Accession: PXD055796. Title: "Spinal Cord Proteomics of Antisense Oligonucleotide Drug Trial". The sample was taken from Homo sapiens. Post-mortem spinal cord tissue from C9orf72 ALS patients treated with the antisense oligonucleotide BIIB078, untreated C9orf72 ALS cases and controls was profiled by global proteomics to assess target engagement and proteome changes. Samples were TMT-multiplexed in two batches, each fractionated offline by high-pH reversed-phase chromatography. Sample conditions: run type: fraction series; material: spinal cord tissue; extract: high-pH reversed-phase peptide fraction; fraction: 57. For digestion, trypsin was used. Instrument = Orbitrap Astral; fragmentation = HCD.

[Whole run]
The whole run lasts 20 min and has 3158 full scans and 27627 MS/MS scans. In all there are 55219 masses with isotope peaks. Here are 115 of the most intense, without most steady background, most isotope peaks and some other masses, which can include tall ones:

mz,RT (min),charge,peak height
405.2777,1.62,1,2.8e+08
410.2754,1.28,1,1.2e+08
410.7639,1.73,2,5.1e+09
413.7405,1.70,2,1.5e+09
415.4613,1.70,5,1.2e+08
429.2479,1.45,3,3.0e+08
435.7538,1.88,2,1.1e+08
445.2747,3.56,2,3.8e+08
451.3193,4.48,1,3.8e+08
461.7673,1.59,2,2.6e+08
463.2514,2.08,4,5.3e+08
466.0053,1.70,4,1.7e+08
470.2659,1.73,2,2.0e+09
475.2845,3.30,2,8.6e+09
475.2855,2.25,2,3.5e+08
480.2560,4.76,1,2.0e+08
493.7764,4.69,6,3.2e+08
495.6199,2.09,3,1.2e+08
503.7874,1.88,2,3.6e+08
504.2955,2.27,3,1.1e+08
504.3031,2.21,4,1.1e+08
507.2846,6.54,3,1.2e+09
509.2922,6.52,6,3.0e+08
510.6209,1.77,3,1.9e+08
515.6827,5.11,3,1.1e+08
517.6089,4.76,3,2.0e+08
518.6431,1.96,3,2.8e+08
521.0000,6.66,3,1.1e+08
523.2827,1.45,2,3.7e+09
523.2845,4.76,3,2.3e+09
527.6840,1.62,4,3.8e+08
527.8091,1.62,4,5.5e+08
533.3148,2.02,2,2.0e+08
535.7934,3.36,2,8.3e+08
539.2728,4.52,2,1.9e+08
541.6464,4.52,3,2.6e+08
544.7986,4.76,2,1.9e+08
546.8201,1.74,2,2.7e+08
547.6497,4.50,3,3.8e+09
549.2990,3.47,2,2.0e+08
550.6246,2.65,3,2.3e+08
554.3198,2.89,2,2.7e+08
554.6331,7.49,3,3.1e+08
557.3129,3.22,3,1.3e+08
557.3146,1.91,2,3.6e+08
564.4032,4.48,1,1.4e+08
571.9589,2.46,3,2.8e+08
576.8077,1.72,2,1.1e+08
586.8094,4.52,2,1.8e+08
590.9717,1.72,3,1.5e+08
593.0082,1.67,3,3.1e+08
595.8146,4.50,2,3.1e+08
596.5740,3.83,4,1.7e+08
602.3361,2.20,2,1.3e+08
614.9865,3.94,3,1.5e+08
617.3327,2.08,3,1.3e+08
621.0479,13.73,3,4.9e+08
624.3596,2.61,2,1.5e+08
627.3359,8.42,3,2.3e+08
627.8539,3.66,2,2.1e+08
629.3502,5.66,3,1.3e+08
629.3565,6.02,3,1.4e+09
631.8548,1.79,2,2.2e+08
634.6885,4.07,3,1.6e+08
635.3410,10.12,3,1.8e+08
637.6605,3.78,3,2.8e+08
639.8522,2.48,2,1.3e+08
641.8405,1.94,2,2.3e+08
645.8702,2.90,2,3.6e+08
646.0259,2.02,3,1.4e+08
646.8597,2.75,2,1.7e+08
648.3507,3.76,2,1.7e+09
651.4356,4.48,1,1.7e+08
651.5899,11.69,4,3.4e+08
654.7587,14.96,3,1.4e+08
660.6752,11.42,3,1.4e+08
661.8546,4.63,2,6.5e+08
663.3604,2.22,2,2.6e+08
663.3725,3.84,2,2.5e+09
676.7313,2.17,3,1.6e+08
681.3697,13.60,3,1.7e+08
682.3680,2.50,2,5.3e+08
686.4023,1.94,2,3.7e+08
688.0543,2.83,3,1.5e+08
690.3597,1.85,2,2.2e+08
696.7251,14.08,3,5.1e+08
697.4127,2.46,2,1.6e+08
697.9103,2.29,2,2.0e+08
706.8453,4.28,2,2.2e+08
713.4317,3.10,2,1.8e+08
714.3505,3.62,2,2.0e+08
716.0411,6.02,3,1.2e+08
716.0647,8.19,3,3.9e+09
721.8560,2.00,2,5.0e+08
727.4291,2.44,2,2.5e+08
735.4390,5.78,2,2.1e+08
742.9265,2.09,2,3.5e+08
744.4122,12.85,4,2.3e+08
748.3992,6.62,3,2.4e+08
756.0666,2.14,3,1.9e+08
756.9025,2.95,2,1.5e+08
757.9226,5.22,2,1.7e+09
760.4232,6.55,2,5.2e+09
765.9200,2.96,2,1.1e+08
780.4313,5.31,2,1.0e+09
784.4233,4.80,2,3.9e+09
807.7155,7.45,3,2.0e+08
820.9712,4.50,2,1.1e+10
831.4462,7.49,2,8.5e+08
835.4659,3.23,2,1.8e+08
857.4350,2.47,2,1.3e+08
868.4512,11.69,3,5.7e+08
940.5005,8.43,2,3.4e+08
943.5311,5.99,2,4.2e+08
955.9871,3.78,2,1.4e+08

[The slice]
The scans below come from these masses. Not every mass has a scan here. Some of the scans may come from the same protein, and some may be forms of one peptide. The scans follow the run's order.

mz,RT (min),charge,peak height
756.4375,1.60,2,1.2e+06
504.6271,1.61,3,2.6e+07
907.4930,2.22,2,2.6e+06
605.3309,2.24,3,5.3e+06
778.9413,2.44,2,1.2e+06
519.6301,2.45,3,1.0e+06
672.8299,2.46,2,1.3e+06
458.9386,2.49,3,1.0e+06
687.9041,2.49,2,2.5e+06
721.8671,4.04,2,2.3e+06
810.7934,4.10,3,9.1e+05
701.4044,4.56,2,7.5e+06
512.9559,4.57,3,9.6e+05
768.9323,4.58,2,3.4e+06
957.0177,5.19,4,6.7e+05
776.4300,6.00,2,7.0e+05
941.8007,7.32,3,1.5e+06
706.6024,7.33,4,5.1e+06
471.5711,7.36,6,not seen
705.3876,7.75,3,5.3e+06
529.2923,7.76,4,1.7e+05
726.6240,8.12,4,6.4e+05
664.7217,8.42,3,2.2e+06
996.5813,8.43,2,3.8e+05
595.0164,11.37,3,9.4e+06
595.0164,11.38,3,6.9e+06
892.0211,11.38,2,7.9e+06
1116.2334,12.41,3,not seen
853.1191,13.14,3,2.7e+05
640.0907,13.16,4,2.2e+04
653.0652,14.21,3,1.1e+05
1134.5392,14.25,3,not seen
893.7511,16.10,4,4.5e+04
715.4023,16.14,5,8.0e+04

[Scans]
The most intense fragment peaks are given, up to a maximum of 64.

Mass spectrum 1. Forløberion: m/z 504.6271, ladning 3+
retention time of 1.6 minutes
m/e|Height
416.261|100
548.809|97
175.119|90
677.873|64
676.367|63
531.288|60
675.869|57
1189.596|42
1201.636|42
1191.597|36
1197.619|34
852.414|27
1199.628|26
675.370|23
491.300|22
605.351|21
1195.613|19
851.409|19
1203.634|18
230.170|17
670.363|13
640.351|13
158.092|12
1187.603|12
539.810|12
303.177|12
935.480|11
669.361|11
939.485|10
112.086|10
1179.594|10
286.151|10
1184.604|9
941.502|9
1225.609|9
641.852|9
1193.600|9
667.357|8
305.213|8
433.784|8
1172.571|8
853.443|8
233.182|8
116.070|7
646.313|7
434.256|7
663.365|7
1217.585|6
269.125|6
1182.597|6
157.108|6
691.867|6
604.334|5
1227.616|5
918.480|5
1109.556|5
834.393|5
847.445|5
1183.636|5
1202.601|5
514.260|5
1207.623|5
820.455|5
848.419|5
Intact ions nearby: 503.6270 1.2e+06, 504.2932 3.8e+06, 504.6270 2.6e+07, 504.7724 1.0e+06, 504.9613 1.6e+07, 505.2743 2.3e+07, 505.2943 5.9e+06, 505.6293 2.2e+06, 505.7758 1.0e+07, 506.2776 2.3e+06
Plausible peptides:
#1 (+304.21)-EK(+304.21)DDIQR, 90%
#2 (+304.21)-EK(+304.21)DDLQR, 10%
What each peak is, taking the likeliest candidate:
| m/z | ion |
|---|---|
| 112.09 | R-NH3 immonium |
| 157.11 | y1-H2O |
| 158.09 | y1-NH3 |
| 175.12 | y1 |
| 286.15 | y2-NH3 |
| 303.18 | y2 |
| 305.21 | whole tag |
| 416.26 | y3 |
| 433.78 | b2²⁺ |
| 434.26 | b1 |
| 491.30 | b3²⁺ |
| 514.26 | y4-NH3 |
| 531.29 | y4 |
| 539.81 | y6²⁺ |
| 548.81 | b4²⁺ |
| 605.35 | b5²⁺ |
| 646.31 | y5 |
| 663.37 | int(K(+304.21)DD) |

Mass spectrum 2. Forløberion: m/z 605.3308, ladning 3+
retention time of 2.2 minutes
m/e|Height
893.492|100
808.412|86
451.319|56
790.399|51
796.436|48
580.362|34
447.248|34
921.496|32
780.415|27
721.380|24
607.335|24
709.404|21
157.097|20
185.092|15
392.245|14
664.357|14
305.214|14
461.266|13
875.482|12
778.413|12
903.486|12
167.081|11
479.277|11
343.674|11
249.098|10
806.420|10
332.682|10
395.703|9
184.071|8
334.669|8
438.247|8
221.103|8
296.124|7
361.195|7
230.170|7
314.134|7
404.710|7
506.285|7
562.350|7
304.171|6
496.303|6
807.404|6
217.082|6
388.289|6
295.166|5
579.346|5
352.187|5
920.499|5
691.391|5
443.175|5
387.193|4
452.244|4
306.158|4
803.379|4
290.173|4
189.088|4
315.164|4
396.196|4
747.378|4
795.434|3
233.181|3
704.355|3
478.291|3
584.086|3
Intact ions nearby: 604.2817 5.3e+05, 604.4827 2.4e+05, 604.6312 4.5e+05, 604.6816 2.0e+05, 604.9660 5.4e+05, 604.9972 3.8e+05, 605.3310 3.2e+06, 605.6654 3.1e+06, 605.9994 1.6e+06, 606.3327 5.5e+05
Plausible peptides:
#1 (+304.21)-SSQGGSLPSEEK(+304.21), 99%
What each peak is:
| m/z | ion |
|---|---|
| 157.10 | int(PS-CO) |
| 167.08 | int(PS-H2O) |
| 185.09 | int(PS) |
| 189.09 | int(SE-CO) |
| 217.08 | int(SE) |
| 296.12 | int(PSE-H2O) |
| 305.21 | whole tag |
| 314.13 | int(PSE) |
| 315.16 | int(GGSL) |
| 392.25 | b1 |
| 438.25 | y5-H2O²⁺ |
| 443.18 | int(PSEE) |
| 447.25 | y5²⁺ |
| 451.32 | y1 |
| 461.27 | b2-H2O |
| 479.28 | b2 |
| 562.35 | y2-H2O |
| 579.35 | a3 |
| 580.36 | y2 |
| 607.34 | b3 |
| 664.36 | b4 |
| 691.39 | y3-H2O |
| 704.36 | b5-NH3 |
| 709.40 | y3 |
| 721.38 | b5 |
| 780.42 | a6 |
| 790.40 | b6-H2O |
| 796.44 | y4 |
| 808.41 | b6 |
| 875.48 | y5-H2O |
| 893.49 | y5 |
| 903.49 | b7-H2O |
| 921.50 | b7 |

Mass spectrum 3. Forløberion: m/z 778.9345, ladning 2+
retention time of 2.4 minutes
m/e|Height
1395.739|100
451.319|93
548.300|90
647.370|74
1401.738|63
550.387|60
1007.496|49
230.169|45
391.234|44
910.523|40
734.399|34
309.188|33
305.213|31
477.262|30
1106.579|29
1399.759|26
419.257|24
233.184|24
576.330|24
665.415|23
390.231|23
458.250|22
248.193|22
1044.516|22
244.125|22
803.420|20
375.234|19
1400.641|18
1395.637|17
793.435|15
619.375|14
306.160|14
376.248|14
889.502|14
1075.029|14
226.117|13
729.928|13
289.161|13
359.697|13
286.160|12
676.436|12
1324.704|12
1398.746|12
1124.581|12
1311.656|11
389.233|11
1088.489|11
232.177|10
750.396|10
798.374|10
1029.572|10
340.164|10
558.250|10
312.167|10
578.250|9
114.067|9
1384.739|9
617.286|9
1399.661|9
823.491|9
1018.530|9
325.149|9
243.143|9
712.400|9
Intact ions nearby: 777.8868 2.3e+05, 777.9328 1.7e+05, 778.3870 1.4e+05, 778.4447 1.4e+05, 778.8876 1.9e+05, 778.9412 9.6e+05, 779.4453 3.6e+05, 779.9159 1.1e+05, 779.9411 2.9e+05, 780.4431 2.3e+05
Plausible peptides:
#1 (+304.21)-NEVSSADVK(+304.21), 90%
What each peak is:
| m/z | ion |
|---|---|
| 305.21 | whole tag |
| 419.26 | b1 |
| 451.32 | y1 |
| 548.30 | b2 |
| 550.39 | y2 |
| 619.38 | a3 |
| 647.37 | b3 |
| 665.42 | y3 |
| 734.40 | b4 |
| 803.42 | b5-H2O |
| 823.49 | y5 |
| 910.52 | y6 |
| 1007.50 | b7 |

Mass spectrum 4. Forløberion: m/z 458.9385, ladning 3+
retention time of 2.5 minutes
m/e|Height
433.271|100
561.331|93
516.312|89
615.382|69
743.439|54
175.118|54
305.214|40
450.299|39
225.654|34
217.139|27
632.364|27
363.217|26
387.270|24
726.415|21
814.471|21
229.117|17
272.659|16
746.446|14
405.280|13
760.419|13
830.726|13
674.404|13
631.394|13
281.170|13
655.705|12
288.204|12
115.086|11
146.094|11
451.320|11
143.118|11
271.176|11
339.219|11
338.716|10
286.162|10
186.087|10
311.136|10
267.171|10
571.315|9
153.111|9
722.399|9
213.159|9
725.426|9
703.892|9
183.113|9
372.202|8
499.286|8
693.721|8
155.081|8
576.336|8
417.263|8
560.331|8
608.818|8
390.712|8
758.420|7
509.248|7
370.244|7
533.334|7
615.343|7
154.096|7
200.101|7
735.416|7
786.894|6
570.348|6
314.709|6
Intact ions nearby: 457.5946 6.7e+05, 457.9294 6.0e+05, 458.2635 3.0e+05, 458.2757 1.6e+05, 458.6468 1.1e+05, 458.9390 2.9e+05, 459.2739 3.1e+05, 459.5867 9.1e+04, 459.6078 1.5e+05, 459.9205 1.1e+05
Plausible peptides:
#1 (+304.21)-QQAQVEVIR, 99%
What each peak is:
| m/z | ion |
|---|---|
| 175.12 | y1 |
| 200.10 | int(QA) |
| 213.16 | int(VI) |
| 229.12 | int(VE) |
| 271.18 | y2-NH3 |
| 288.20 | y2 |
| 305.21 | whole tag |
| 363.22 | y6-H2O²⁺ |
| 370.24 | y3-NH3 |
| 387.27 | y3 |
| 405.28 | a1 |
| 433.27 | b1 |
| 499.29 | y4-NH3 |
| 516.31 | y4 |
| 533.33 | a2 |
| 561.33 | b2 |
| 615.34 | b3-NH3 |
| 615.38 | y5 |
| 632.36 | b3 |
| 725.43 | y6-H2O |
| 726.42 | y6-NH3 |
| 743.44 | y6 |
| 760.42 | b4 |
| 814.47 | y7 |

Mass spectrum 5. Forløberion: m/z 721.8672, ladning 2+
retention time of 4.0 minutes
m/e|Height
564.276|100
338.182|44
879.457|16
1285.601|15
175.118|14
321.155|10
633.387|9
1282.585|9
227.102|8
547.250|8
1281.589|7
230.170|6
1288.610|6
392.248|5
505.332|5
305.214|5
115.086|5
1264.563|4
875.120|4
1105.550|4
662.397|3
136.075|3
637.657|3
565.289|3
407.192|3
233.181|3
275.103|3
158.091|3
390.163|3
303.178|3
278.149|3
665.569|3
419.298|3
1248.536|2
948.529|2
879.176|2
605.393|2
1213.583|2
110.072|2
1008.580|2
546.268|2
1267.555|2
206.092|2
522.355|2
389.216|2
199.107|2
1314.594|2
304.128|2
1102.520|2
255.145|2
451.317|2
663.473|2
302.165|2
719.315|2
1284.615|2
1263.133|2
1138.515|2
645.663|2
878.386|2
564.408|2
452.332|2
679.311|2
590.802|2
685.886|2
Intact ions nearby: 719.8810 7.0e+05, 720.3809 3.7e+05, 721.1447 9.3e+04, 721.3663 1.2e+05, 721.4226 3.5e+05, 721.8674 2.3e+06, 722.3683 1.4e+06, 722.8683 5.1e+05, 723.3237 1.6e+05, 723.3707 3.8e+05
Plausible peptides:
#1 (+304.21)-SLQMDPEYR, 99%
What each peak is:
| m/z | ion |
|---|---|
| 136.08 | Y immonium |
| 158.09 | y1-NH3 |
| 175.12 | y1 |
| 199.11 | int(PE-CO) |
| 227.10 | int(PE) |
| 305.21 | whole tag |
| 321.16 | y2-NH3 |
| 338.18 | y2 |
| 390.16 | int(PEY) |
| 392.25 | b1 |
| 505.33 | b2 |
| 546.27 | y4-H2O |
| 547.25 | y4-NH3 |
| 564.28 | y4 |
| 605.39 | a3 |
| 633.39 | b3 |
| 679.31 | y5 |
| 879.46 | b5 |
| 1105.55 | b7 |

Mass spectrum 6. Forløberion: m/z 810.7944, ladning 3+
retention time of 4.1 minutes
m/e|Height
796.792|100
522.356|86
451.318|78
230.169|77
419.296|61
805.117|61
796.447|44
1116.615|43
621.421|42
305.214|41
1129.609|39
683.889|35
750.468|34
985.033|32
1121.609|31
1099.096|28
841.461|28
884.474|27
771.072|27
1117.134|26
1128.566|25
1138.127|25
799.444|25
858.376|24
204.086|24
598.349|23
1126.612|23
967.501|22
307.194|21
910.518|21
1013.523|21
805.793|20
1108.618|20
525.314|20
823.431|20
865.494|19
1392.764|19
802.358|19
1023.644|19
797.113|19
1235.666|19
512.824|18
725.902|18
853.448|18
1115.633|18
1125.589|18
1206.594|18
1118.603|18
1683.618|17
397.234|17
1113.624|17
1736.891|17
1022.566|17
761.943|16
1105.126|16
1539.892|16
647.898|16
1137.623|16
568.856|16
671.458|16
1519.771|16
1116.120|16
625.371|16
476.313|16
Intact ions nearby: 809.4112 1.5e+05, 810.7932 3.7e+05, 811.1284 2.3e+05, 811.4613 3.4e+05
Plausible peptides:
#1 (+304.21)-R(+0.98)K(+304.21)GDEVDGVDEVAK(+304.21), 90%
What each peak is:
| m/z | ion |
|---|---|
| 305.21 | whole tag |
| 451.32 | y1 |
| 476.31 | b3²⁺ |
| 522.36 | y2 |
| 525.31 | b4-NH3²⁺ |
| 598.35 | b5²⁺ |
| 621.42 | y3 |
| 750.47 | y4 |
| 805.12 | p-NH3³⁺ |
| 865.49 | y5 |
| 985.03 | y13²⁺ |
| 1118.60 | y8-H2O |
| 1235.67 | y9 |
| 1392.76 | b7-NH3 |

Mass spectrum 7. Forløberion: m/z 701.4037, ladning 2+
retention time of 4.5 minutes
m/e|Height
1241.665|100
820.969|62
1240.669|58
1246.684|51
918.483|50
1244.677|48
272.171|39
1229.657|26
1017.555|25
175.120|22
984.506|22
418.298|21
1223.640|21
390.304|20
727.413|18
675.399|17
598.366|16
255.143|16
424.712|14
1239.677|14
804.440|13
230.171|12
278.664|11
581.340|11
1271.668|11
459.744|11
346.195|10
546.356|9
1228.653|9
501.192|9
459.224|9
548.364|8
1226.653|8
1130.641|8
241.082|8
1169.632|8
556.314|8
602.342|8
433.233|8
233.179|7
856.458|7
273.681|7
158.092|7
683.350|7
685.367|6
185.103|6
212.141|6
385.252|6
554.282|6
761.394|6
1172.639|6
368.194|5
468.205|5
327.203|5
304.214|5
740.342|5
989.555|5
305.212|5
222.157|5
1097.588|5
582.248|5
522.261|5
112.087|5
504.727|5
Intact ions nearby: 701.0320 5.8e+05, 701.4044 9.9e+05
Plausible peptides:
#1 (+304.21)-IQEENVIPR, 99%
What each peak is:
| m/z | ion |
|---|---|
| 112.09 | R-NH3 immonium |
| 158.09 | y1-NH3 |
| 175.12 | y1 |
| 255.14 | y2-NH3 |
| 272.17 | y2 |
| 305.21 | whole tag |
| 327.20 | int(NVI) |
| 385.25 | y3 |
| 390.30 | a1 |
| 418.30 | b1 |
| 501.19 | int(QEEN) |
| 546.36 | b2 |
| 581.34 | y5-NH3 |
| 598.37 | y5 |
| 675.40 | b3 |
| 727.41 | y6 |
| 804.44 | b4 |
| 856.46 | y7 |
| 918.48 | b5 |
| 984.51 | y8 |
| 989.56 | a6 |
| 1017.56 | b6 |
| 1130.64 | b7 |

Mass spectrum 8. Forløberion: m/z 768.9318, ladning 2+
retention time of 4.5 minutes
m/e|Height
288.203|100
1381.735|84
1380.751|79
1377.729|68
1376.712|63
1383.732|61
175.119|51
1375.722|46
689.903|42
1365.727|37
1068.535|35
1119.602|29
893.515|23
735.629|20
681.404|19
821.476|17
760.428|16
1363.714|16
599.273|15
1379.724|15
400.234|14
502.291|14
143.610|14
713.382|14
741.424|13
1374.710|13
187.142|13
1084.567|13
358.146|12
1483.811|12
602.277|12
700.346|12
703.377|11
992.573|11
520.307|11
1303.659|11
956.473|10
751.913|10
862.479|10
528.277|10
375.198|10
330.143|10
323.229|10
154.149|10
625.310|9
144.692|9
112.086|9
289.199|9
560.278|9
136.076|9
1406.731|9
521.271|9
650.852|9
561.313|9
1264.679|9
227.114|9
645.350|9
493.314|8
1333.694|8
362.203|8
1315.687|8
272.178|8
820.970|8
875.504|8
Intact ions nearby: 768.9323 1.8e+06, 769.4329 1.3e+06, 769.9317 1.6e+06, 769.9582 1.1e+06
Plausible peptides:
#1 (+304.21)-NTLTTGVEEIR, 90%
What each peak is:
| m/z | ion |
|---|---|
| 112.09 | R-NH3 immonium |
| 175.12 | y1 |
| 288.20 | y2 |
| 502.29 | b2-H2O |
| 520.31 | b2 |
| 528.28 | y4-H2O |
| 645.35 | y5 |
| 760.43 | p-NH3²⁺ |

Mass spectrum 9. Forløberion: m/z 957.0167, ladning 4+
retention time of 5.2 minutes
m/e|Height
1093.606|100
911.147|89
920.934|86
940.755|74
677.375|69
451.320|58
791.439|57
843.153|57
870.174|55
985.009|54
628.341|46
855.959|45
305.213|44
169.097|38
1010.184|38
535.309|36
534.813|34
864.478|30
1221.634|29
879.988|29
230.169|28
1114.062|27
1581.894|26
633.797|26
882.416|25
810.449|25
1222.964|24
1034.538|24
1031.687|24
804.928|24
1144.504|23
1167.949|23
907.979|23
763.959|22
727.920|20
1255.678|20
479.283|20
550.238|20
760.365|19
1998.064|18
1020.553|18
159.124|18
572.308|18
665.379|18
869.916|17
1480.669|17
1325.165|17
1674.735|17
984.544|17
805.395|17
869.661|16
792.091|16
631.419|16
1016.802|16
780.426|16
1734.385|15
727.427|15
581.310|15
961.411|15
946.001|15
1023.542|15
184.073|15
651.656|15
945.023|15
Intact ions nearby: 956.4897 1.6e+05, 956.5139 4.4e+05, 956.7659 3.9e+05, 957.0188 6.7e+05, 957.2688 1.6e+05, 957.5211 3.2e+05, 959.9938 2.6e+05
Plausible peptides:
#1 (+304.21)-SK(+304.21)EDGEVVQ(+0.98)EEEVC(+57.02)AK(+304.21)PSVTEEK(+304.21) with an M+1 precursor, 75%
#2 (+304.21)-SK(+304.21)EDGEVVQEEEVC(+57.02)AK(+304.21)PSVTEEK(+304.21) with an M+2 precursor, 10%
What each peak is, taking the likeliest candidate:
| m/z | ion |
|---|---|
| 305.21 | whole tag |
| 451.32 | y1 |
| 534.81 | b4²⁺ |
| 535.31 | b4²⁺ iso1 |
| 677.38 | b7²⁺ |
| 791.44 | b9²⁺ |
| 810.45 | y4 |
| 855.96 | b10²⁺ |
| 911.15 | b16³⁺ |
| 984.54 | y12-NH3²⁺ |
| 985.01 | b12²⁺ |
| 1034.54 | b13²⁺ |
| 1093.61 | y7 |

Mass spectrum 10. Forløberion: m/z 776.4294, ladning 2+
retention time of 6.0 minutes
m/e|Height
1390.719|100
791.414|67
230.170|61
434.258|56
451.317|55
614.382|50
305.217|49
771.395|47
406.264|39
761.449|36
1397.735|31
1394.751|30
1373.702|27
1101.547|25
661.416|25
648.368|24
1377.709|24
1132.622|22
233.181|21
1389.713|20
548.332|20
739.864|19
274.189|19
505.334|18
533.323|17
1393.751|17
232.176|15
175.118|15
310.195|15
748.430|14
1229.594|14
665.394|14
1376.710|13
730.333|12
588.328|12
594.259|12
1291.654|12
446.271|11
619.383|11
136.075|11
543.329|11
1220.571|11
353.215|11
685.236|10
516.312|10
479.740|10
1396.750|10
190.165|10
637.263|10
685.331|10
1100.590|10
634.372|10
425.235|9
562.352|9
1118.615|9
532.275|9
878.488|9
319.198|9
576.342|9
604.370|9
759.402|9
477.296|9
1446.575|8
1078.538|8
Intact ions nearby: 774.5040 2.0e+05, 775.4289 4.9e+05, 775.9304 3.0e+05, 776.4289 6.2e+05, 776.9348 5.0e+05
Plausible peptides:
#1 (+304.21)-EVEEFYK(+304.21), 95%
What each peak is:
| m/z | ion |
|---|---|
| 136.08 | Y immonium |
| 406.26 | a1 |
| 434.26 | b1 |
| 451.32 | y1 |
| 505.33 | a2 |
| 533.32 | b2 |
| 614.38 | y2 |
| 634.37 | a3 |
| 761.45 | y3 |
| 791.41 | b4 |
| 1100.59 | y6-H2O |
| 1101.55 | b6 |
| 1118.62 | y6 |

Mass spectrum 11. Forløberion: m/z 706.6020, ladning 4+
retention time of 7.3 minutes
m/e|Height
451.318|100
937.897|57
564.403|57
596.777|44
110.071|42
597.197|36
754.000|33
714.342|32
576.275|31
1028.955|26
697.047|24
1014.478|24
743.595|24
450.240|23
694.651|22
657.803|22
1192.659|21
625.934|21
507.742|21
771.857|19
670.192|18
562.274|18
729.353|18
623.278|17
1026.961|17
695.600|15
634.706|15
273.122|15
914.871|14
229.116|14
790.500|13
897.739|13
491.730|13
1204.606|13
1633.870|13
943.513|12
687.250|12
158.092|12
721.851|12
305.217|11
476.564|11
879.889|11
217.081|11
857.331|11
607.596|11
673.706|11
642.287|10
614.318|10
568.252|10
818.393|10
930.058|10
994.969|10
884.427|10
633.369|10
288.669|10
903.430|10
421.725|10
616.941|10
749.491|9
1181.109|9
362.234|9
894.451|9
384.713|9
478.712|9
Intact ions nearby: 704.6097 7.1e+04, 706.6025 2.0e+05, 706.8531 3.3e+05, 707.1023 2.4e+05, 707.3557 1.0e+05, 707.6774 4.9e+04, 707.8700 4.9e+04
Plausible peptides:
#1 (+304.21)-GHDDLGDHYLDC(+57.02)GDLSNALK(+304.21), 99%
What each peak is:
| m/z | ion |
|---|---|
| 110.07 | H immonium |
| 229.12 | int(DL) |
| 362.23 | b1 |
| 451.32 | y1 |
| 476.56 | b10³⁺ |
| 507.74 | b7²⁺ |
| 564.40 | y2 |
| 568.25 | b12³⁺ |
| 576.28 | b8²⁺ |
| 614.32 | b3 |
| 657.80 | b9²⁺ |
| 714.34 | b10²⁺ |
| 729.35 | b4 |
| 749.49 | y4 |
| 754.00 | b18³⁺ |
| 771.86 | b11²⁺ |
| 937.90 | b14²⁺ |
| 1014.48 | b7 |
| 1028.96 | b16-H2O²⁺ |

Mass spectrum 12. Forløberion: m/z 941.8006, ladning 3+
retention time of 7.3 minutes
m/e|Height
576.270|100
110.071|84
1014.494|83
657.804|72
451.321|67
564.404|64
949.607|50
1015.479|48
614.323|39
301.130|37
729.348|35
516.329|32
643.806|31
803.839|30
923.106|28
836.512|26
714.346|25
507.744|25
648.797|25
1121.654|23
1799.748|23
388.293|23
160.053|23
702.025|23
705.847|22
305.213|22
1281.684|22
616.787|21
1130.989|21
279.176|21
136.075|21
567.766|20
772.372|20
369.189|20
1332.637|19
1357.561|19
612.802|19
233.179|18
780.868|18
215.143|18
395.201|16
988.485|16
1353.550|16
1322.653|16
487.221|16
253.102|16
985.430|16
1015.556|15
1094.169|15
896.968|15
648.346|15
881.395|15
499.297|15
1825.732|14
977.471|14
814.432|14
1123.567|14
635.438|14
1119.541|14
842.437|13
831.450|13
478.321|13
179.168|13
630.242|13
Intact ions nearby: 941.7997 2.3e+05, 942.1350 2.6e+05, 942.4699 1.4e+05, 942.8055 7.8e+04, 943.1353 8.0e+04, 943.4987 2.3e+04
Same neutral mass as scan 11, in a different charge state and at about the same time. Shared peaks include that scan's b4, b7, b7²⁺, b8²⁺, b9²⁺, b10²⁺, y1 and y2.
Plausible peptides:
#1 (+304.21)-GHDDLGDHYLDC(+57.02)GDLSNALK(+304.21), 99%
What each peak is:
| m/z | ion |
|---|---|
| 110.07 | H immonium |
| 136.08 | Y immonium |
| 301.13 | int(HY) |
| 305.21 | whole tag |
| 451.32 | y1 |
| 499.30 | b2 |
| 507.74 | b7²⁺ |
| 564.40 | y2 |
| 576.27 | b8²⁺ |
| 614.32 | b3 |
| 635.44 | y3 |
| 648.80 | b9-H2O²⁺ |
| 657.80 | b9²⁺ |
| 714.35 | b10²⁺ |
| 729.35 | b4 |
| 836.51 | y5 |
| 842.44 | b5 |
| 949.61 | y6 |
| 985.43 | b15-H2O²⁺ |
| 1014.49 | b7 |
| 1121.65 | y8 |
| 1281.68 | y9 |

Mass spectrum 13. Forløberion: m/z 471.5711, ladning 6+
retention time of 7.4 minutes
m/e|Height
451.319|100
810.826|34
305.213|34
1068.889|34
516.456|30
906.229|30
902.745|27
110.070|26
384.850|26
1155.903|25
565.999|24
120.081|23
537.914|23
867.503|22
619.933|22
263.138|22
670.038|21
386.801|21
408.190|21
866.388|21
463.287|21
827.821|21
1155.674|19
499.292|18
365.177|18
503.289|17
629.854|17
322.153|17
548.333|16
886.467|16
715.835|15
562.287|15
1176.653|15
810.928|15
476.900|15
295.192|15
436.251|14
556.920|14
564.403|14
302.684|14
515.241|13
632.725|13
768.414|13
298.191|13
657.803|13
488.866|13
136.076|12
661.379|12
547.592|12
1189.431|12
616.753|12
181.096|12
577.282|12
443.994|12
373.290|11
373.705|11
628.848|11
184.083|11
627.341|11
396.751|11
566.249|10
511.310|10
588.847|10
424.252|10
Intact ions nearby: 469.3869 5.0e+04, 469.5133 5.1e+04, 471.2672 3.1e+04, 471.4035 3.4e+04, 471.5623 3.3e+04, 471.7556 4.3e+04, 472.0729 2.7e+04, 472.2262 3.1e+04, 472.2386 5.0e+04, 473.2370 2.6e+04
Plausible peptides:
#1 (+304.21)-GHDDLGDHYLDC(+57.02)GDLSNALK(+304.21) with an M+1 precursor, 85%
What each peak is:
| m/z | ion |
|---|---|
| 110.07 | H immonium |
| 136.08 | Y immonium |
| 305.21 | whole tag |
| 365.18 | b4²⁺ |
| 451.32 | y1 |
| 499.29 | b2 |
| 564.40 | y2 |
| 657.80 | b9²⁺ |

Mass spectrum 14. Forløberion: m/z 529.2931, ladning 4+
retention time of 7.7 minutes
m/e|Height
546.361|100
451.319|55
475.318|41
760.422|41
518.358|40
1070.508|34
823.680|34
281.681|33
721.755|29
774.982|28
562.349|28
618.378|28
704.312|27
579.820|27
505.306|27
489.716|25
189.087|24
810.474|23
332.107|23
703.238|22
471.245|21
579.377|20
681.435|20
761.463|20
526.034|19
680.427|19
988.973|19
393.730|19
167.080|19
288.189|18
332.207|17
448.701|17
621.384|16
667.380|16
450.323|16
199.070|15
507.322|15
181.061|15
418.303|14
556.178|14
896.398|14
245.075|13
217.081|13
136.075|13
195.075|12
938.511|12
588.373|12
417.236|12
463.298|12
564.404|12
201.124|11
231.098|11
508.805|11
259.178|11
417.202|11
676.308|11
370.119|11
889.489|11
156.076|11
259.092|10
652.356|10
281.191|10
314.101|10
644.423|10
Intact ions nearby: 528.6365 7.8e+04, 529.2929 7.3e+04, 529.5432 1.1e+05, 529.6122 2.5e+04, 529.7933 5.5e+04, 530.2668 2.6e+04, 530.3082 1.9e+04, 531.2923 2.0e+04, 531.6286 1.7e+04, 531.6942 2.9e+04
Plausible peptides:
#1 (+304.21)-LGAVDESLSEETQK(+304.21), 99%
What each peak is:
| m/z | ion |
|---|---|
| 281.68 | y2-NH3²⁺ |
| 314.10 | int(DES-H2O) |
| 332.11 | int(DES) |
| 332.21 | y3-NH3²⁺ |
| 418.30 | b1 |
| 451.32 | y1 |
| 475.32 | b2 |
| 518.36 | a3 |
| 546.36 | b3 |
| 562.35 | y2-NH3 |
| 579.38 | y2 |
| 680.43 | y3 |
| 889.49 | b6 |
| 938.51 | y5 |

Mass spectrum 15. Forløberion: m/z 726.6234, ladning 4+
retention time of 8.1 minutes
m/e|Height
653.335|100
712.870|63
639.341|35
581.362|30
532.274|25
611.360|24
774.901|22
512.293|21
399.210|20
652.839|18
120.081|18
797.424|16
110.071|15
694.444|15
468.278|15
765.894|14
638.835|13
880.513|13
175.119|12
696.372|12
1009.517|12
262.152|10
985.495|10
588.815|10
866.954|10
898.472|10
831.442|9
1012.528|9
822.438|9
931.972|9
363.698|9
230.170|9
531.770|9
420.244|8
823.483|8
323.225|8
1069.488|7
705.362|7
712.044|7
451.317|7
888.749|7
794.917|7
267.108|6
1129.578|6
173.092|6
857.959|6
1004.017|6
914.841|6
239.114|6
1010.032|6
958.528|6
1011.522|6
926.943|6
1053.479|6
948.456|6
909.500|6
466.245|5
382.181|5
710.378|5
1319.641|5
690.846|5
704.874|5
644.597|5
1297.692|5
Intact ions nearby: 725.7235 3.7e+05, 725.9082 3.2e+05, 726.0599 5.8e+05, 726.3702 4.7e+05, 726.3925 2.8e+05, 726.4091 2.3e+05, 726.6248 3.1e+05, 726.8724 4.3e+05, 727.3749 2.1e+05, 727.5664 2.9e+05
Plausible peptides:
#1 (+304.21)-YLLEGTAETHELAEGSTADVLHSR, 99%
What each peak is:
| m/z | ion |
|---|---|
| 110.07 | H immonium |
| 175.12 | y1 |
| 262.15 | y2 |
| 363.70 | y6²⁺ |
| 382.18 | y3-NH3 |
| 399.21 | y3 |
| 468.28 | b1 |
| 512.29 | y4 |
| 581.36 | b2 |
| 611.36 | y5 |
| 694.44 | b3 |
| 710.38 | b10²⁺ |
| 765.89 | b11-H2O²⁺ |
| 774.90 | b11²⁺ |
| 797.42 | y7 |
| 822.44 | b12-H2O²⁺ |
| 823.48 | b4 |
| 831.44 | b12²⁺ |
| 857.96 | b13-H2O²⁺ |
| 866.95 | b13²⁺ |
| 880.51 | b5 |
| 898.47 | y8 |
| 985.50 | y9 |

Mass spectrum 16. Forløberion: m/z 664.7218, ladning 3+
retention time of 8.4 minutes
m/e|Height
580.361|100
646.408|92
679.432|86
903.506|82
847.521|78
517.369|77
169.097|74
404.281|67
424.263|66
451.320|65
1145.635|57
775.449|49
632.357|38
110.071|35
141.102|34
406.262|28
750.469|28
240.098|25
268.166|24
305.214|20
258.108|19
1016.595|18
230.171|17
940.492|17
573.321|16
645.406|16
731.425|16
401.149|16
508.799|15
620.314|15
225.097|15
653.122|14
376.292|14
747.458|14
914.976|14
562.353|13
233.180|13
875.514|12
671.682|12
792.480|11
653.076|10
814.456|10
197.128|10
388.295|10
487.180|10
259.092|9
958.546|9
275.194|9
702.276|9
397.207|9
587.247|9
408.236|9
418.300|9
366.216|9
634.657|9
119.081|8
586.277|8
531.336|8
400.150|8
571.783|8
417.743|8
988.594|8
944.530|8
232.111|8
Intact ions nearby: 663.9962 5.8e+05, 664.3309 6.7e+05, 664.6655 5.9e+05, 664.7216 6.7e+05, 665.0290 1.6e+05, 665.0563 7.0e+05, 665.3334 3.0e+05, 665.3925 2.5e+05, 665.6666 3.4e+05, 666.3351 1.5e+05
Plausible peptides:
#1 (+304.21)-VIEEQLEPAVEK(+304.21), 99%
What each peak is:
| m/z | ion |
|---|---|
| 141.10 | int(PA-CO) |
| 169.10 | int(PA) |
| 240.10 | int(EQ-H2O) |
| 258.11 | int(EQ) |
| 259.09 | int(EE) |
| 268.17 | int(PAV) |
| 305.21 | whole tag |
| 376.29 | a1 |
| 397.21 | int(EPAV) |
| 404.28 | b1 |
| 424.26 | y5²⁺ |
| 451.32 | y1 |
| 517.37 | b2 |
| 562.35 | y2-H2O |
| 580.36 | y2 |
| 646.41 | b3 |
| 679.43 | y3 |
| 747.46 | a4 |
| 750.47 | y4 |
| 775.45 | b4 |
| 847.52 | y5 |
| 875.51 | a5 |
| 903.51 | b5 |
| 958.55 | y6-H2O |
| 988.59 | a6 |
| 1016.60 | b6 |
| 1145.64 | b7 |

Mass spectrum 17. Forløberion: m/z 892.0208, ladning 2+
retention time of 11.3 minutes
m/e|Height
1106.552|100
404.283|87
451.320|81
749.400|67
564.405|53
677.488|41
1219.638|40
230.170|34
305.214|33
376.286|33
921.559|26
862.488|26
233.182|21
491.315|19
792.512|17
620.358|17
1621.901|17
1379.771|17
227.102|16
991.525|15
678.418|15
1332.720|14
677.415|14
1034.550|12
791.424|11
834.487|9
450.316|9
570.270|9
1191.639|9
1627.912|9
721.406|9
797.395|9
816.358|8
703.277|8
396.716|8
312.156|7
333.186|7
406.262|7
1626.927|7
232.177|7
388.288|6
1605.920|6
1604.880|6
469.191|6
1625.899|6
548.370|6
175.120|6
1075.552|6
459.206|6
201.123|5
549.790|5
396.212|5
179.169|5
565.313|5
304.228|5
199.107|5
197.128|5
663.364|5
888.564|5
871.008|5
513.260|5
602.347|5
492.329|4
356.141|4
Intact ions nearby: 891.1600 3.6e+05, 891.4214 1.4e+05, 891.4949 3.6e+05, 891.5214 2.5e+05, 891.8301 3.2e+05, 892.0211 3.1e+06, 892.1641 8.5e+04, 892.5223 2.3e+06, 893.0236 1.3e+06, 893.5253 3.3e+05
Plausible peptides:
#1 (+304.21)-VSEEIEDIIK(+304.21), 99%
What each peak is:
| m/z | ion |
|---|---|
| 305.21 | whole tag |
| 376.29 | a1 |
| 404.28 | b1 |
| 451.32 | y1 |
| 459.21 | int(SEEI) |
| 491.32 | b2 |
| 564.41 | y2 |
| 602.35 | b3-H2O |
| 620.36 | b3 |
| 677.49 | y3 |
| 721.41 | a4 |
| 749.40 | b4 |
| 792.51 | y4 |
| 834.49 | a5 |
| 862.49 | b5 |
| 921.56 | y5 |
| 991.53 | b6 |
| 1106.55 | b7 |
| 1191.64 | a8 |
| 1219.64 | b8 |
| 1332.72 | b9 |
| 1379.77 | y9 |

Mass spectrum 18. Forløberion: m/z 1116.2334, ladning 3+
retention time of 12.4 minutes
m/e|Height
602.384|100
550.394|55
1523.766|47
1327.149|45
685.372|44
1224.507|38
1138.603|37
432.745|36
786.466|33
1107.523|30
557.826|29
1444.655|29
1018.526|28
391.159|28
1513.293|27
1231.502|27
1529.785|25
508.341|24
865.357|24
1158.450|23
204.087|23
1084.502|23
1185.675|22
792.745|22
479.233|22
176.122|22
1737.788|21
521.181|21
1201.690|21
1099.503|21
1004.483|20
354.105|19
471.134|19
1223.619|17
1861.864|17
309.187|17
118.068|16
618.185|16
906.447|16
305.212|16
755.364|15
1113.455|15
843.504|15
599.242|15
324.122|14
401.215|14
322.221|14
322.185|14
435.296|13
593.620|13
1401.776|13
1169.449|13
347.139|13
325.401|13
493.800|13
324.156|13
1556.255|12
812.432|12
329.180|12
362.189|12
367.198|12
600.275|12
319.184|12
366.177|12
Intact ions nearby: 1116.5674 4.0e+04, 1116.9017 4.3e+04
Plausible peptides:
#1 (+304.21)-TPVPSTVQANTFEFADAEEDDEVK(+304.21)V, 60%
What each peak is:
| m/z | ion |
|---|---|
| 305.21 | whole tag |
| 550.39 | y2 |
| 602.38 | b3 |
| 786.47 | b5 |
| 1185.68 | b9 |
| 1523.77 | y11 |

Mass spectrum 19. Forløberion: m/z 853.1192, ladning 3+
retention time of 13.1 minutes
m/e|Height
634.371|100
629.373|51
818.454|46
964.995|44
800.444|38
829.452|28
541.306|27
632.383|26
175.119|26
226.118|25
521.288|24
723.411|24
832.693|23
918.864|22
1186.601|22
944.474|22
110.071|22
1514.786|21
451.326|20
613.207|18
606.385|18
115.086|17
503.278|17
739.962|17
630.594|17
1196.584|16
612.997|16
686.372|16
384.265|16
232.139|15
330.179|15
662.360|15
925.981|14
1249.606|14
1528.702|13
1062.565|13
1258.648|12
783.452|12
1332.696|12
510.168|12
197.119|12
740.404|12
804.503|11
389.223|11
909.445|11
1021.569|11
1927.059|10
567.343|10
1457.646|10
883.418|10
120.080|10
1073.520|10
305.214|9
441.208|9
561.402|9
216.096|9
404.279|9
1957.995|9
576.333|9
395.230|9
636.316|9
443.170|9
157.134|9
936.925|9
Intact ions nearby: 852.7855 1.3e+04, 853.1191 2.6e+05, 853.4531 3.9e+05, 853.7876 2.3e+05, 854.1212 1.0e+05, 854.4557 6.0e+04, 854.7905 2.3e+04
Plausible peptides:
#1 (+304.21)-SEIPSPQSQLLEDAEANLVGR, 99%
What each peak is:
| m/z | ion |
|---|---|
| 175.12 | y1 |
| 216.10 | int(QS) |
| 226.12 | int(PQ) |
| 232.14 | y2 |
| 305.21 | whole tag |
| 395.23 | int(IPSP) |
| 441.21 | int(PQSQ) |
| 503.28 | b2-H2O |
| 521.29 | b2 |
| 541.31 | y5-NH3 |
| 606.39 | a3 |
| 629.37 | y6 |
| 634.37 | b3 |
| 740.40 | y7-H2O |
| 800.44 | b5-H2O |
| 818.45 | b5 |
| 829.45 | y8 |
| 944.47 | y9 |
| 1073.52 | y10 |
| 1186.60 | y11 |
| 1258.65 | b9 |
| 1514.79 | y14 |

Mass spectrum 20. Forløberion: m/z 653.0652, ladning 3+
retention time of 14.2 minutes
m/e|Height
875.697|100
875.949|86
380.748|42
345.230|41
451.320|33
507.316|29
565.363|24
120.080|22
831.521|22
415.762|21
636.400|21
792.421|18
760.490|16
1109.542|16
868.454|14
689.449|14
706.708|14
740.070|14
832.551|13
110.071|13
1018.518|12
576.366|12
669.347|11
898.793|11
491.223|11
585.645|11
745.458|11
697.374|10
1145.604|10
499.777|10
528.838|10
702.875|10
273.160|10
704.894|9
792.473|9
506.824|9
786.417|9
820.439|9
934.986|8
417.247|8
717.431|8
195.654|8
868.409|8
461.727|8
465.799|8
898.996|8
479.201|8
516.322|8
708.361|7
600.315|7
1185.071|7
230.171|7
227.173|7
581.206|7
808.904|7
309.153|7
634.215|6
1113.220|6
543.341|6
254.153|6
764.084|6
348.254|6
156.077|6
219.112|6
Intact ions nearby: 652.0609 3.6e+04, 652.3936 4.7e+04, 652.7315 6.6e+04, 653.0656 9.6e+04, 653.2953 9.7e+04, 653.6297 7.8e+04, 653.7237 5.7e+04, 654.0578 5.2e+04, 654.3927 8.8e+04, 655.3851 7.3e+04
Plausible peptides:
#1 (+304.21)-TGIIAAVTAFAANK(+304.21) with an M+1 precursor, 99%
What each peak is:
| m/z | ion |
|---|---|
| 120.08 | F immonium |
| 451.32 | y1 |
| 565.36 | y2 |
| 576.37 | b3 |
| 636.40 | y3 |
| 689.45 | b4 |
| 760.49 | b5 |
| 831.52 | b6 |

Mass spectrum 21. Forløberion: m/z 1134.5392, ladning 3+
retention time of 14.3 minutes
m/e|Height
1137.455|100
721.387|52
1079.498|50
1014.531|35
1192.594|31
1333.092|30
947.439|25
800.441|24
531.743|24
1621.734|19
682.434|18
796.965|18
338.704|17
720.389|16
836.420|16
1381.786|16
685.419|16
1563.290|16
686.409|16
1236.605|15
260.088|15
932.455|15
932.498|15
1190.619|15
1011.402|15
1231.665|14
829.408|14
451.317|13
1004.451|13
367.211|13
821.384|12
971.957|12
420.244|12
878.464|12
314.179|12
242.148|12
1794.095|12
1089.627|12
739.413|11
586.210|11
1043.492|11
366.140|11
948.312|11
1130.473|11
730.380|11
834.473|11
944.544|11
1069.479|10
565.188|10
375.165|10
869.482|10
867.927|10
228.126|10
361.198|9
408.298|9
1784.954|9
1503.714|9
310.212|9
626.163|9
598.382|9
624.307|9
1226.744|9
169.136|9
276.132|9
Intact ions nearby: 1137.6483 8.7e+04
Plausible peptides:
#1 (+304.21)-ADMVNEDLLSDGTSENESGFWDSFK(+304.21), 90%
What each peak is:
| m/z | ion |
|---|---|
| 260.09 | int(SDG) |
| 451.32 | y1 |
| 598.38 | y2 |
| 685.42 | y3 |
| 721.39 | b4 |
| 800.44 | y4 |
| 947.44 | b6-NH3 |
| 1079.50 | b7 |
| 1190.62 | y7 |
| 1192.59 | b8 |
| 1503.71 | y10-NH3 |

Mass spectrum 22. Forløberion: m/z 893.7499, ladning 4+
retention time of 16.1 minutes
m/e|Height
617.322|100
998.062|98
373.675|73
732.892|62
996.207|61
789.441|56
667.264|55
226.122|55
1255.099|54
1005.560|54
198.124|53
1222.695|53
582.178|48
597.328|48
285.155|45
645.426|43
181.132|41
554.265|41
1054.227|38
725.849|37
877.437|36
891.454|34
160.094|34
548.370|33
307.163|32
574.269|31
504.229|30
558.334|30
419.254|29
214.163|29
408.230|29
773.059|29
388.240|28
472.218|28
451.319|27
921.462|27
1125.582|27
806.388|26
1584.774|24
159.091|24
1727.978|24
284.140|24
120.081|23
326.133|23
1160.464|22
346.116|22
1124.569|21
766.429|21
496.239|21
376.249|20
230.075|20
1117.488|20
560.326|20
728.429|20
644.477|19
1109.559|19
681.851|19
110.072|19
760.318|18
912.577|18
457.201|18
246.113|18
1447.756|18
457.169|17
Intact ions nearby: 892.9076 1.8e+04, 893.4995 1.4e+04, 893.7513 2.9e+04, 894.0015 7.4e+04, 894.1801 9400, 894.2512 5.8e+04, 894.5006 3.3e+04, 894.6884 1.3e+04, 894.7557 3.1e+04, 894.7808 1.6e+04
Plausible peptides:
#1 (+304.21)-LYWLQVDNQLPGAMFPVVFHPVAPPK(+304.21), 60%
What each peak is:
| m/z | ion |
|---|---|
| 110.07 | H immonium |
| 120.08 | F immonium |
| 159.09 | W immonium |
| 451.32 | y1 |
| 548.37 | y2 |
| 645.43 | y3 |
| 912.58 | y6 |
| 998.06 | y16²⁺ |
| 1222.70 | b7 |
| 1447.76 | b9-NH3 |

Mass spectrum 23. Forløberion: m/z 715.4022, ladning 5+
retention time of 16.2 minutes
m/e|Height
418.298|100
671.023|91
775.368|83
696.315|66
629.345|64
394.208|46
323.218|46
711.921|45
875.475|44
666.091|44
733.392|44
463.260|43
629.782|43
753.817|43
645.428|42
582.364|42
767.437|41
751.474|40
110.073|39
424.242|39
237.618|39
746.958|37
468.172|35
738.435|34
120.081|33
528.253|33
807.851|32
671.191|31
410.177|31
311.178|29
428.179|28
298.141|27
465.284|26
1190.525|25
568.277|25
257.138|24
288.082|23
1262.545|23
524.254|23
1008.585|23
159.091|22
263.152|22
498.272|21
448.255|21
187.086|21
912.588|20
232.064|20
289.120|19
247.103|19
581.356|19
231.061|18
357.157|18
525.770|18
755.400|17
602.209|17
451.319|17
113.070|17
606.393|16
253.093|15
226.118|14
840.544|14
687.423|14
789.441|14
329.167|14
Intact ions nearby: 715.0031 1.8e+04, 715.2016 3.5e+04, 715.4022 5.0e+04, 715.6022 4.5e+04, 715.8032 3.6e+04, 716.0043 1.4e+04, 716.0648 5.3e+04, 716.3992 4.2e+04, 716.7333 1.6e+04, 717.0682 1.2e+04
Plausible peptides:
#1 (+304.21)-LYWLQVDNQLPGAMFPVVFHPVAPPK(+304.21) with an M+1 precursor, 70%
What each peak is:
| m/z | ion |
|---|---|
| 110.07 | H immonium |
| 120.08 | F immonium |
| 159.09 | W immonium |
| 323.22 | y3²⁺ |
| 418.30 | b1 |
| 451.32 | y1 |
| 581.36 | b2 |
| 582.36 | b2 iso1 |
| 645.43 | y3 |
| 767.44 | b3 |
| 912.59 | y6 |
| 1008.59 | b5 |

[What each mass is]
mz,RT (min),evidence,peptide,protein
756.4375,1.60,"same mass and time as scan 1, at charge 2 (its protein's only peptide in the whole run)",(+304.21)-EK(+304.21)DDIQR,LCP1 (or a close relative) (rests on one peptide)
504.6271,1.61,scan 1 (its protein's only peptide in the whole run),(+304.21)-EK(+304.21)DDIQR,LCP1 (or a close relative) (rests on one peptide)
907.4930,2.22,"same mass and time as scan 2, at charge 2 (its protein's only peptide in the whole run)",(+304.21)-SSQGGSLPSEEK(+304.21),CHGB (rests on one peptide)
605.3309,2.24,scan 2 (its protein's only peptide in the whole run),(+304.21)-SSQGGSLPSEEK(+304.21),CHGB (rests on one peptide)
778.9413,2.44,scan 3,(+304.21)-NEVSSADVK(+304.21),LSAMP
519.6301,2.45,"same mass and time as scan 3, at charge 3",(+304.21)-NEVSSADVK(+304.21),LSAMP
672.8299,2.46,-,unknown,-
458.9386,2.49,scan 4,(+304.21)-QQAQVEVIR,VPS13C
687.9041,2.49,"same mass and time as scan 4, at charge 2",(+304.21)-QQAQVEVIR,VPS13C
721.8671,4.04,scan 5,(+304.21)-SLQMDPEYR,NSF
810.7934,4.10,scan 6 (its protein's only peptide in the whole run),(+304.21)-R(+0.98)K(+304.21)GDEVDGVDEVAK(+304.21),PARP1 (rests on one peptide)
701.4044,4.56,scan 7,(+304.21)-IQEENVIPR,LRPPRC
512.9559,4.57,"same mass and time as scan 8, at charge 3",(+304.21)-NTLTTGVEEIR,VPS13C
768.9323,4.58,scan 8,(+304.21)-NTLTTGVEEIR,VPS13C
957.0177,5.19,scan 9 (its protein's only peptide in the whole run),(+304.21)-SK(+304.21)EDGEVVQ(+0.98)EEEVC(+57.02)AK(+304.21)PSVTEEK(+304.21) with an M+1 precursor (uncertain),AVEN (rests on one peptide)
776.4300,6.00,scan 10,(+304.21)-EVEEFYK(+304.21),CUL5
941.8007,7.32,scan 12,(+304.21)-GHDDLGDHYLDC(+57.02)GDLSNALK(+304.21),GPS1
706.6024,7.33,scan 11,(+304.21)-GHDDLGDHYLDC(+57.02)GDLSNALK(+304.21),GPS1
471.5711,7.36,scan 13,(+304.21)-GHDDLGDHYLDC(+57.02)GDLSNALK(+304.21) with an M+1 precursor,GPS1
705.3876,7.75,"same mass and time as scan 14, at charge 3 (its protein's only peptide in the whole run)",(+304.21)-LGAVDESLSEETQK(+304.21),ERO1A (rests on one peptide)
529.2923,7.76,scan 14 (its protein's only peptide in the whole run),(+304.21)-LGAVDESLSEETQK(+304.21),ERO1A (rests on one peptide)
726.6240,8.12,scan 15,(+304.21)-YLLEGTAETHELAEGSTADVLHSR,VPS13C
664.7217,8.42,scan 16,(+304.21)-VIEEQLEPAVEK(+304.21),LRPPRC
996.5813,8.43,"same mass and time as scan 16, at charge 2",(+304.21)-VIEEQLEPAVEK(+304.21),LRPPRC
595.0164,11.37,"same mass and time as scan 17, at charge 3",(+304.21)-VSEEIEDIIK(+304.21),GGCT
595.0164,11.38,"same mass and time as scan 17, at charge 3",(+304.21)-VSEEIEDIIK(+304.21),GGCT
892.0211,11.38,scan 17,(+304.21)-VSEEIEDIIK(+304.21),GGCT
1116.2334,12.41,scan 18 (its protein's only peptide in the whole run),(+304.21)-TPVPSTVQANTFEFADAEEDDEVK(+304.21)V (uncertain),"CDC42EP1, if the peptide is right (rests on one peptide)"
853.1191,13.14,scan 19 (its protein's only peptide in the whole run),(+304.21)-SEIPSPQSQLLEDAEANLVGR,PPP1R9A (rests on one peptide)
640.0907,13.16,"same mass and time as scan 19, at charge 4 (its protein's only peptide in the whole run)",(+304.21)-SEIPSPQSQLLEDAEANLVGR,PPP1R9A (rests on one peptide)
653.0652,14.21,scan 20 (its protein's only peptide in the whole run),(+304.21)-TGIIAAVTAFAANK(+304.21) with an M+1 precursor,AOX1 (rests on one peptide)
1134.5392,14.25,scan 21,(+304.21)-ADMVNEDLLSDGTSENESGFWDSFK(+304.21),UGGT1
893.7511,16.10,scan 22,(+304.21)-LYWLQVDNQLPGAMFPVVFHPVAPPK(+304.21) (uncertain),"VPS13C, if the peptide is right"
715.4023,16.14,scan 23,(+304.21)-LYWLQVDNQLPGAMFPVVFHPVAPPK(+304.21) with an M+1 precursor (uncertain),"VPS13C, if the peptide is right"

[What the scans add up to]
- Scans 4, 8 and 15: 3 peptides of Intermembrane lipid transfer protein VPS13C (VPS13C, Q709C8). These scans cover residues 446-454, 1408-1418 and 2682-2705 of its 3753 residues. Scans 22 and 23 may belong here too.
- Scans 7 and 16: 2 peptides of Leucine-rich PPR motif-containing protein, mitochondrial (LRPPRC, P42704). These scans cover residues 981-989 and 1225-1236 of its 1394 residues.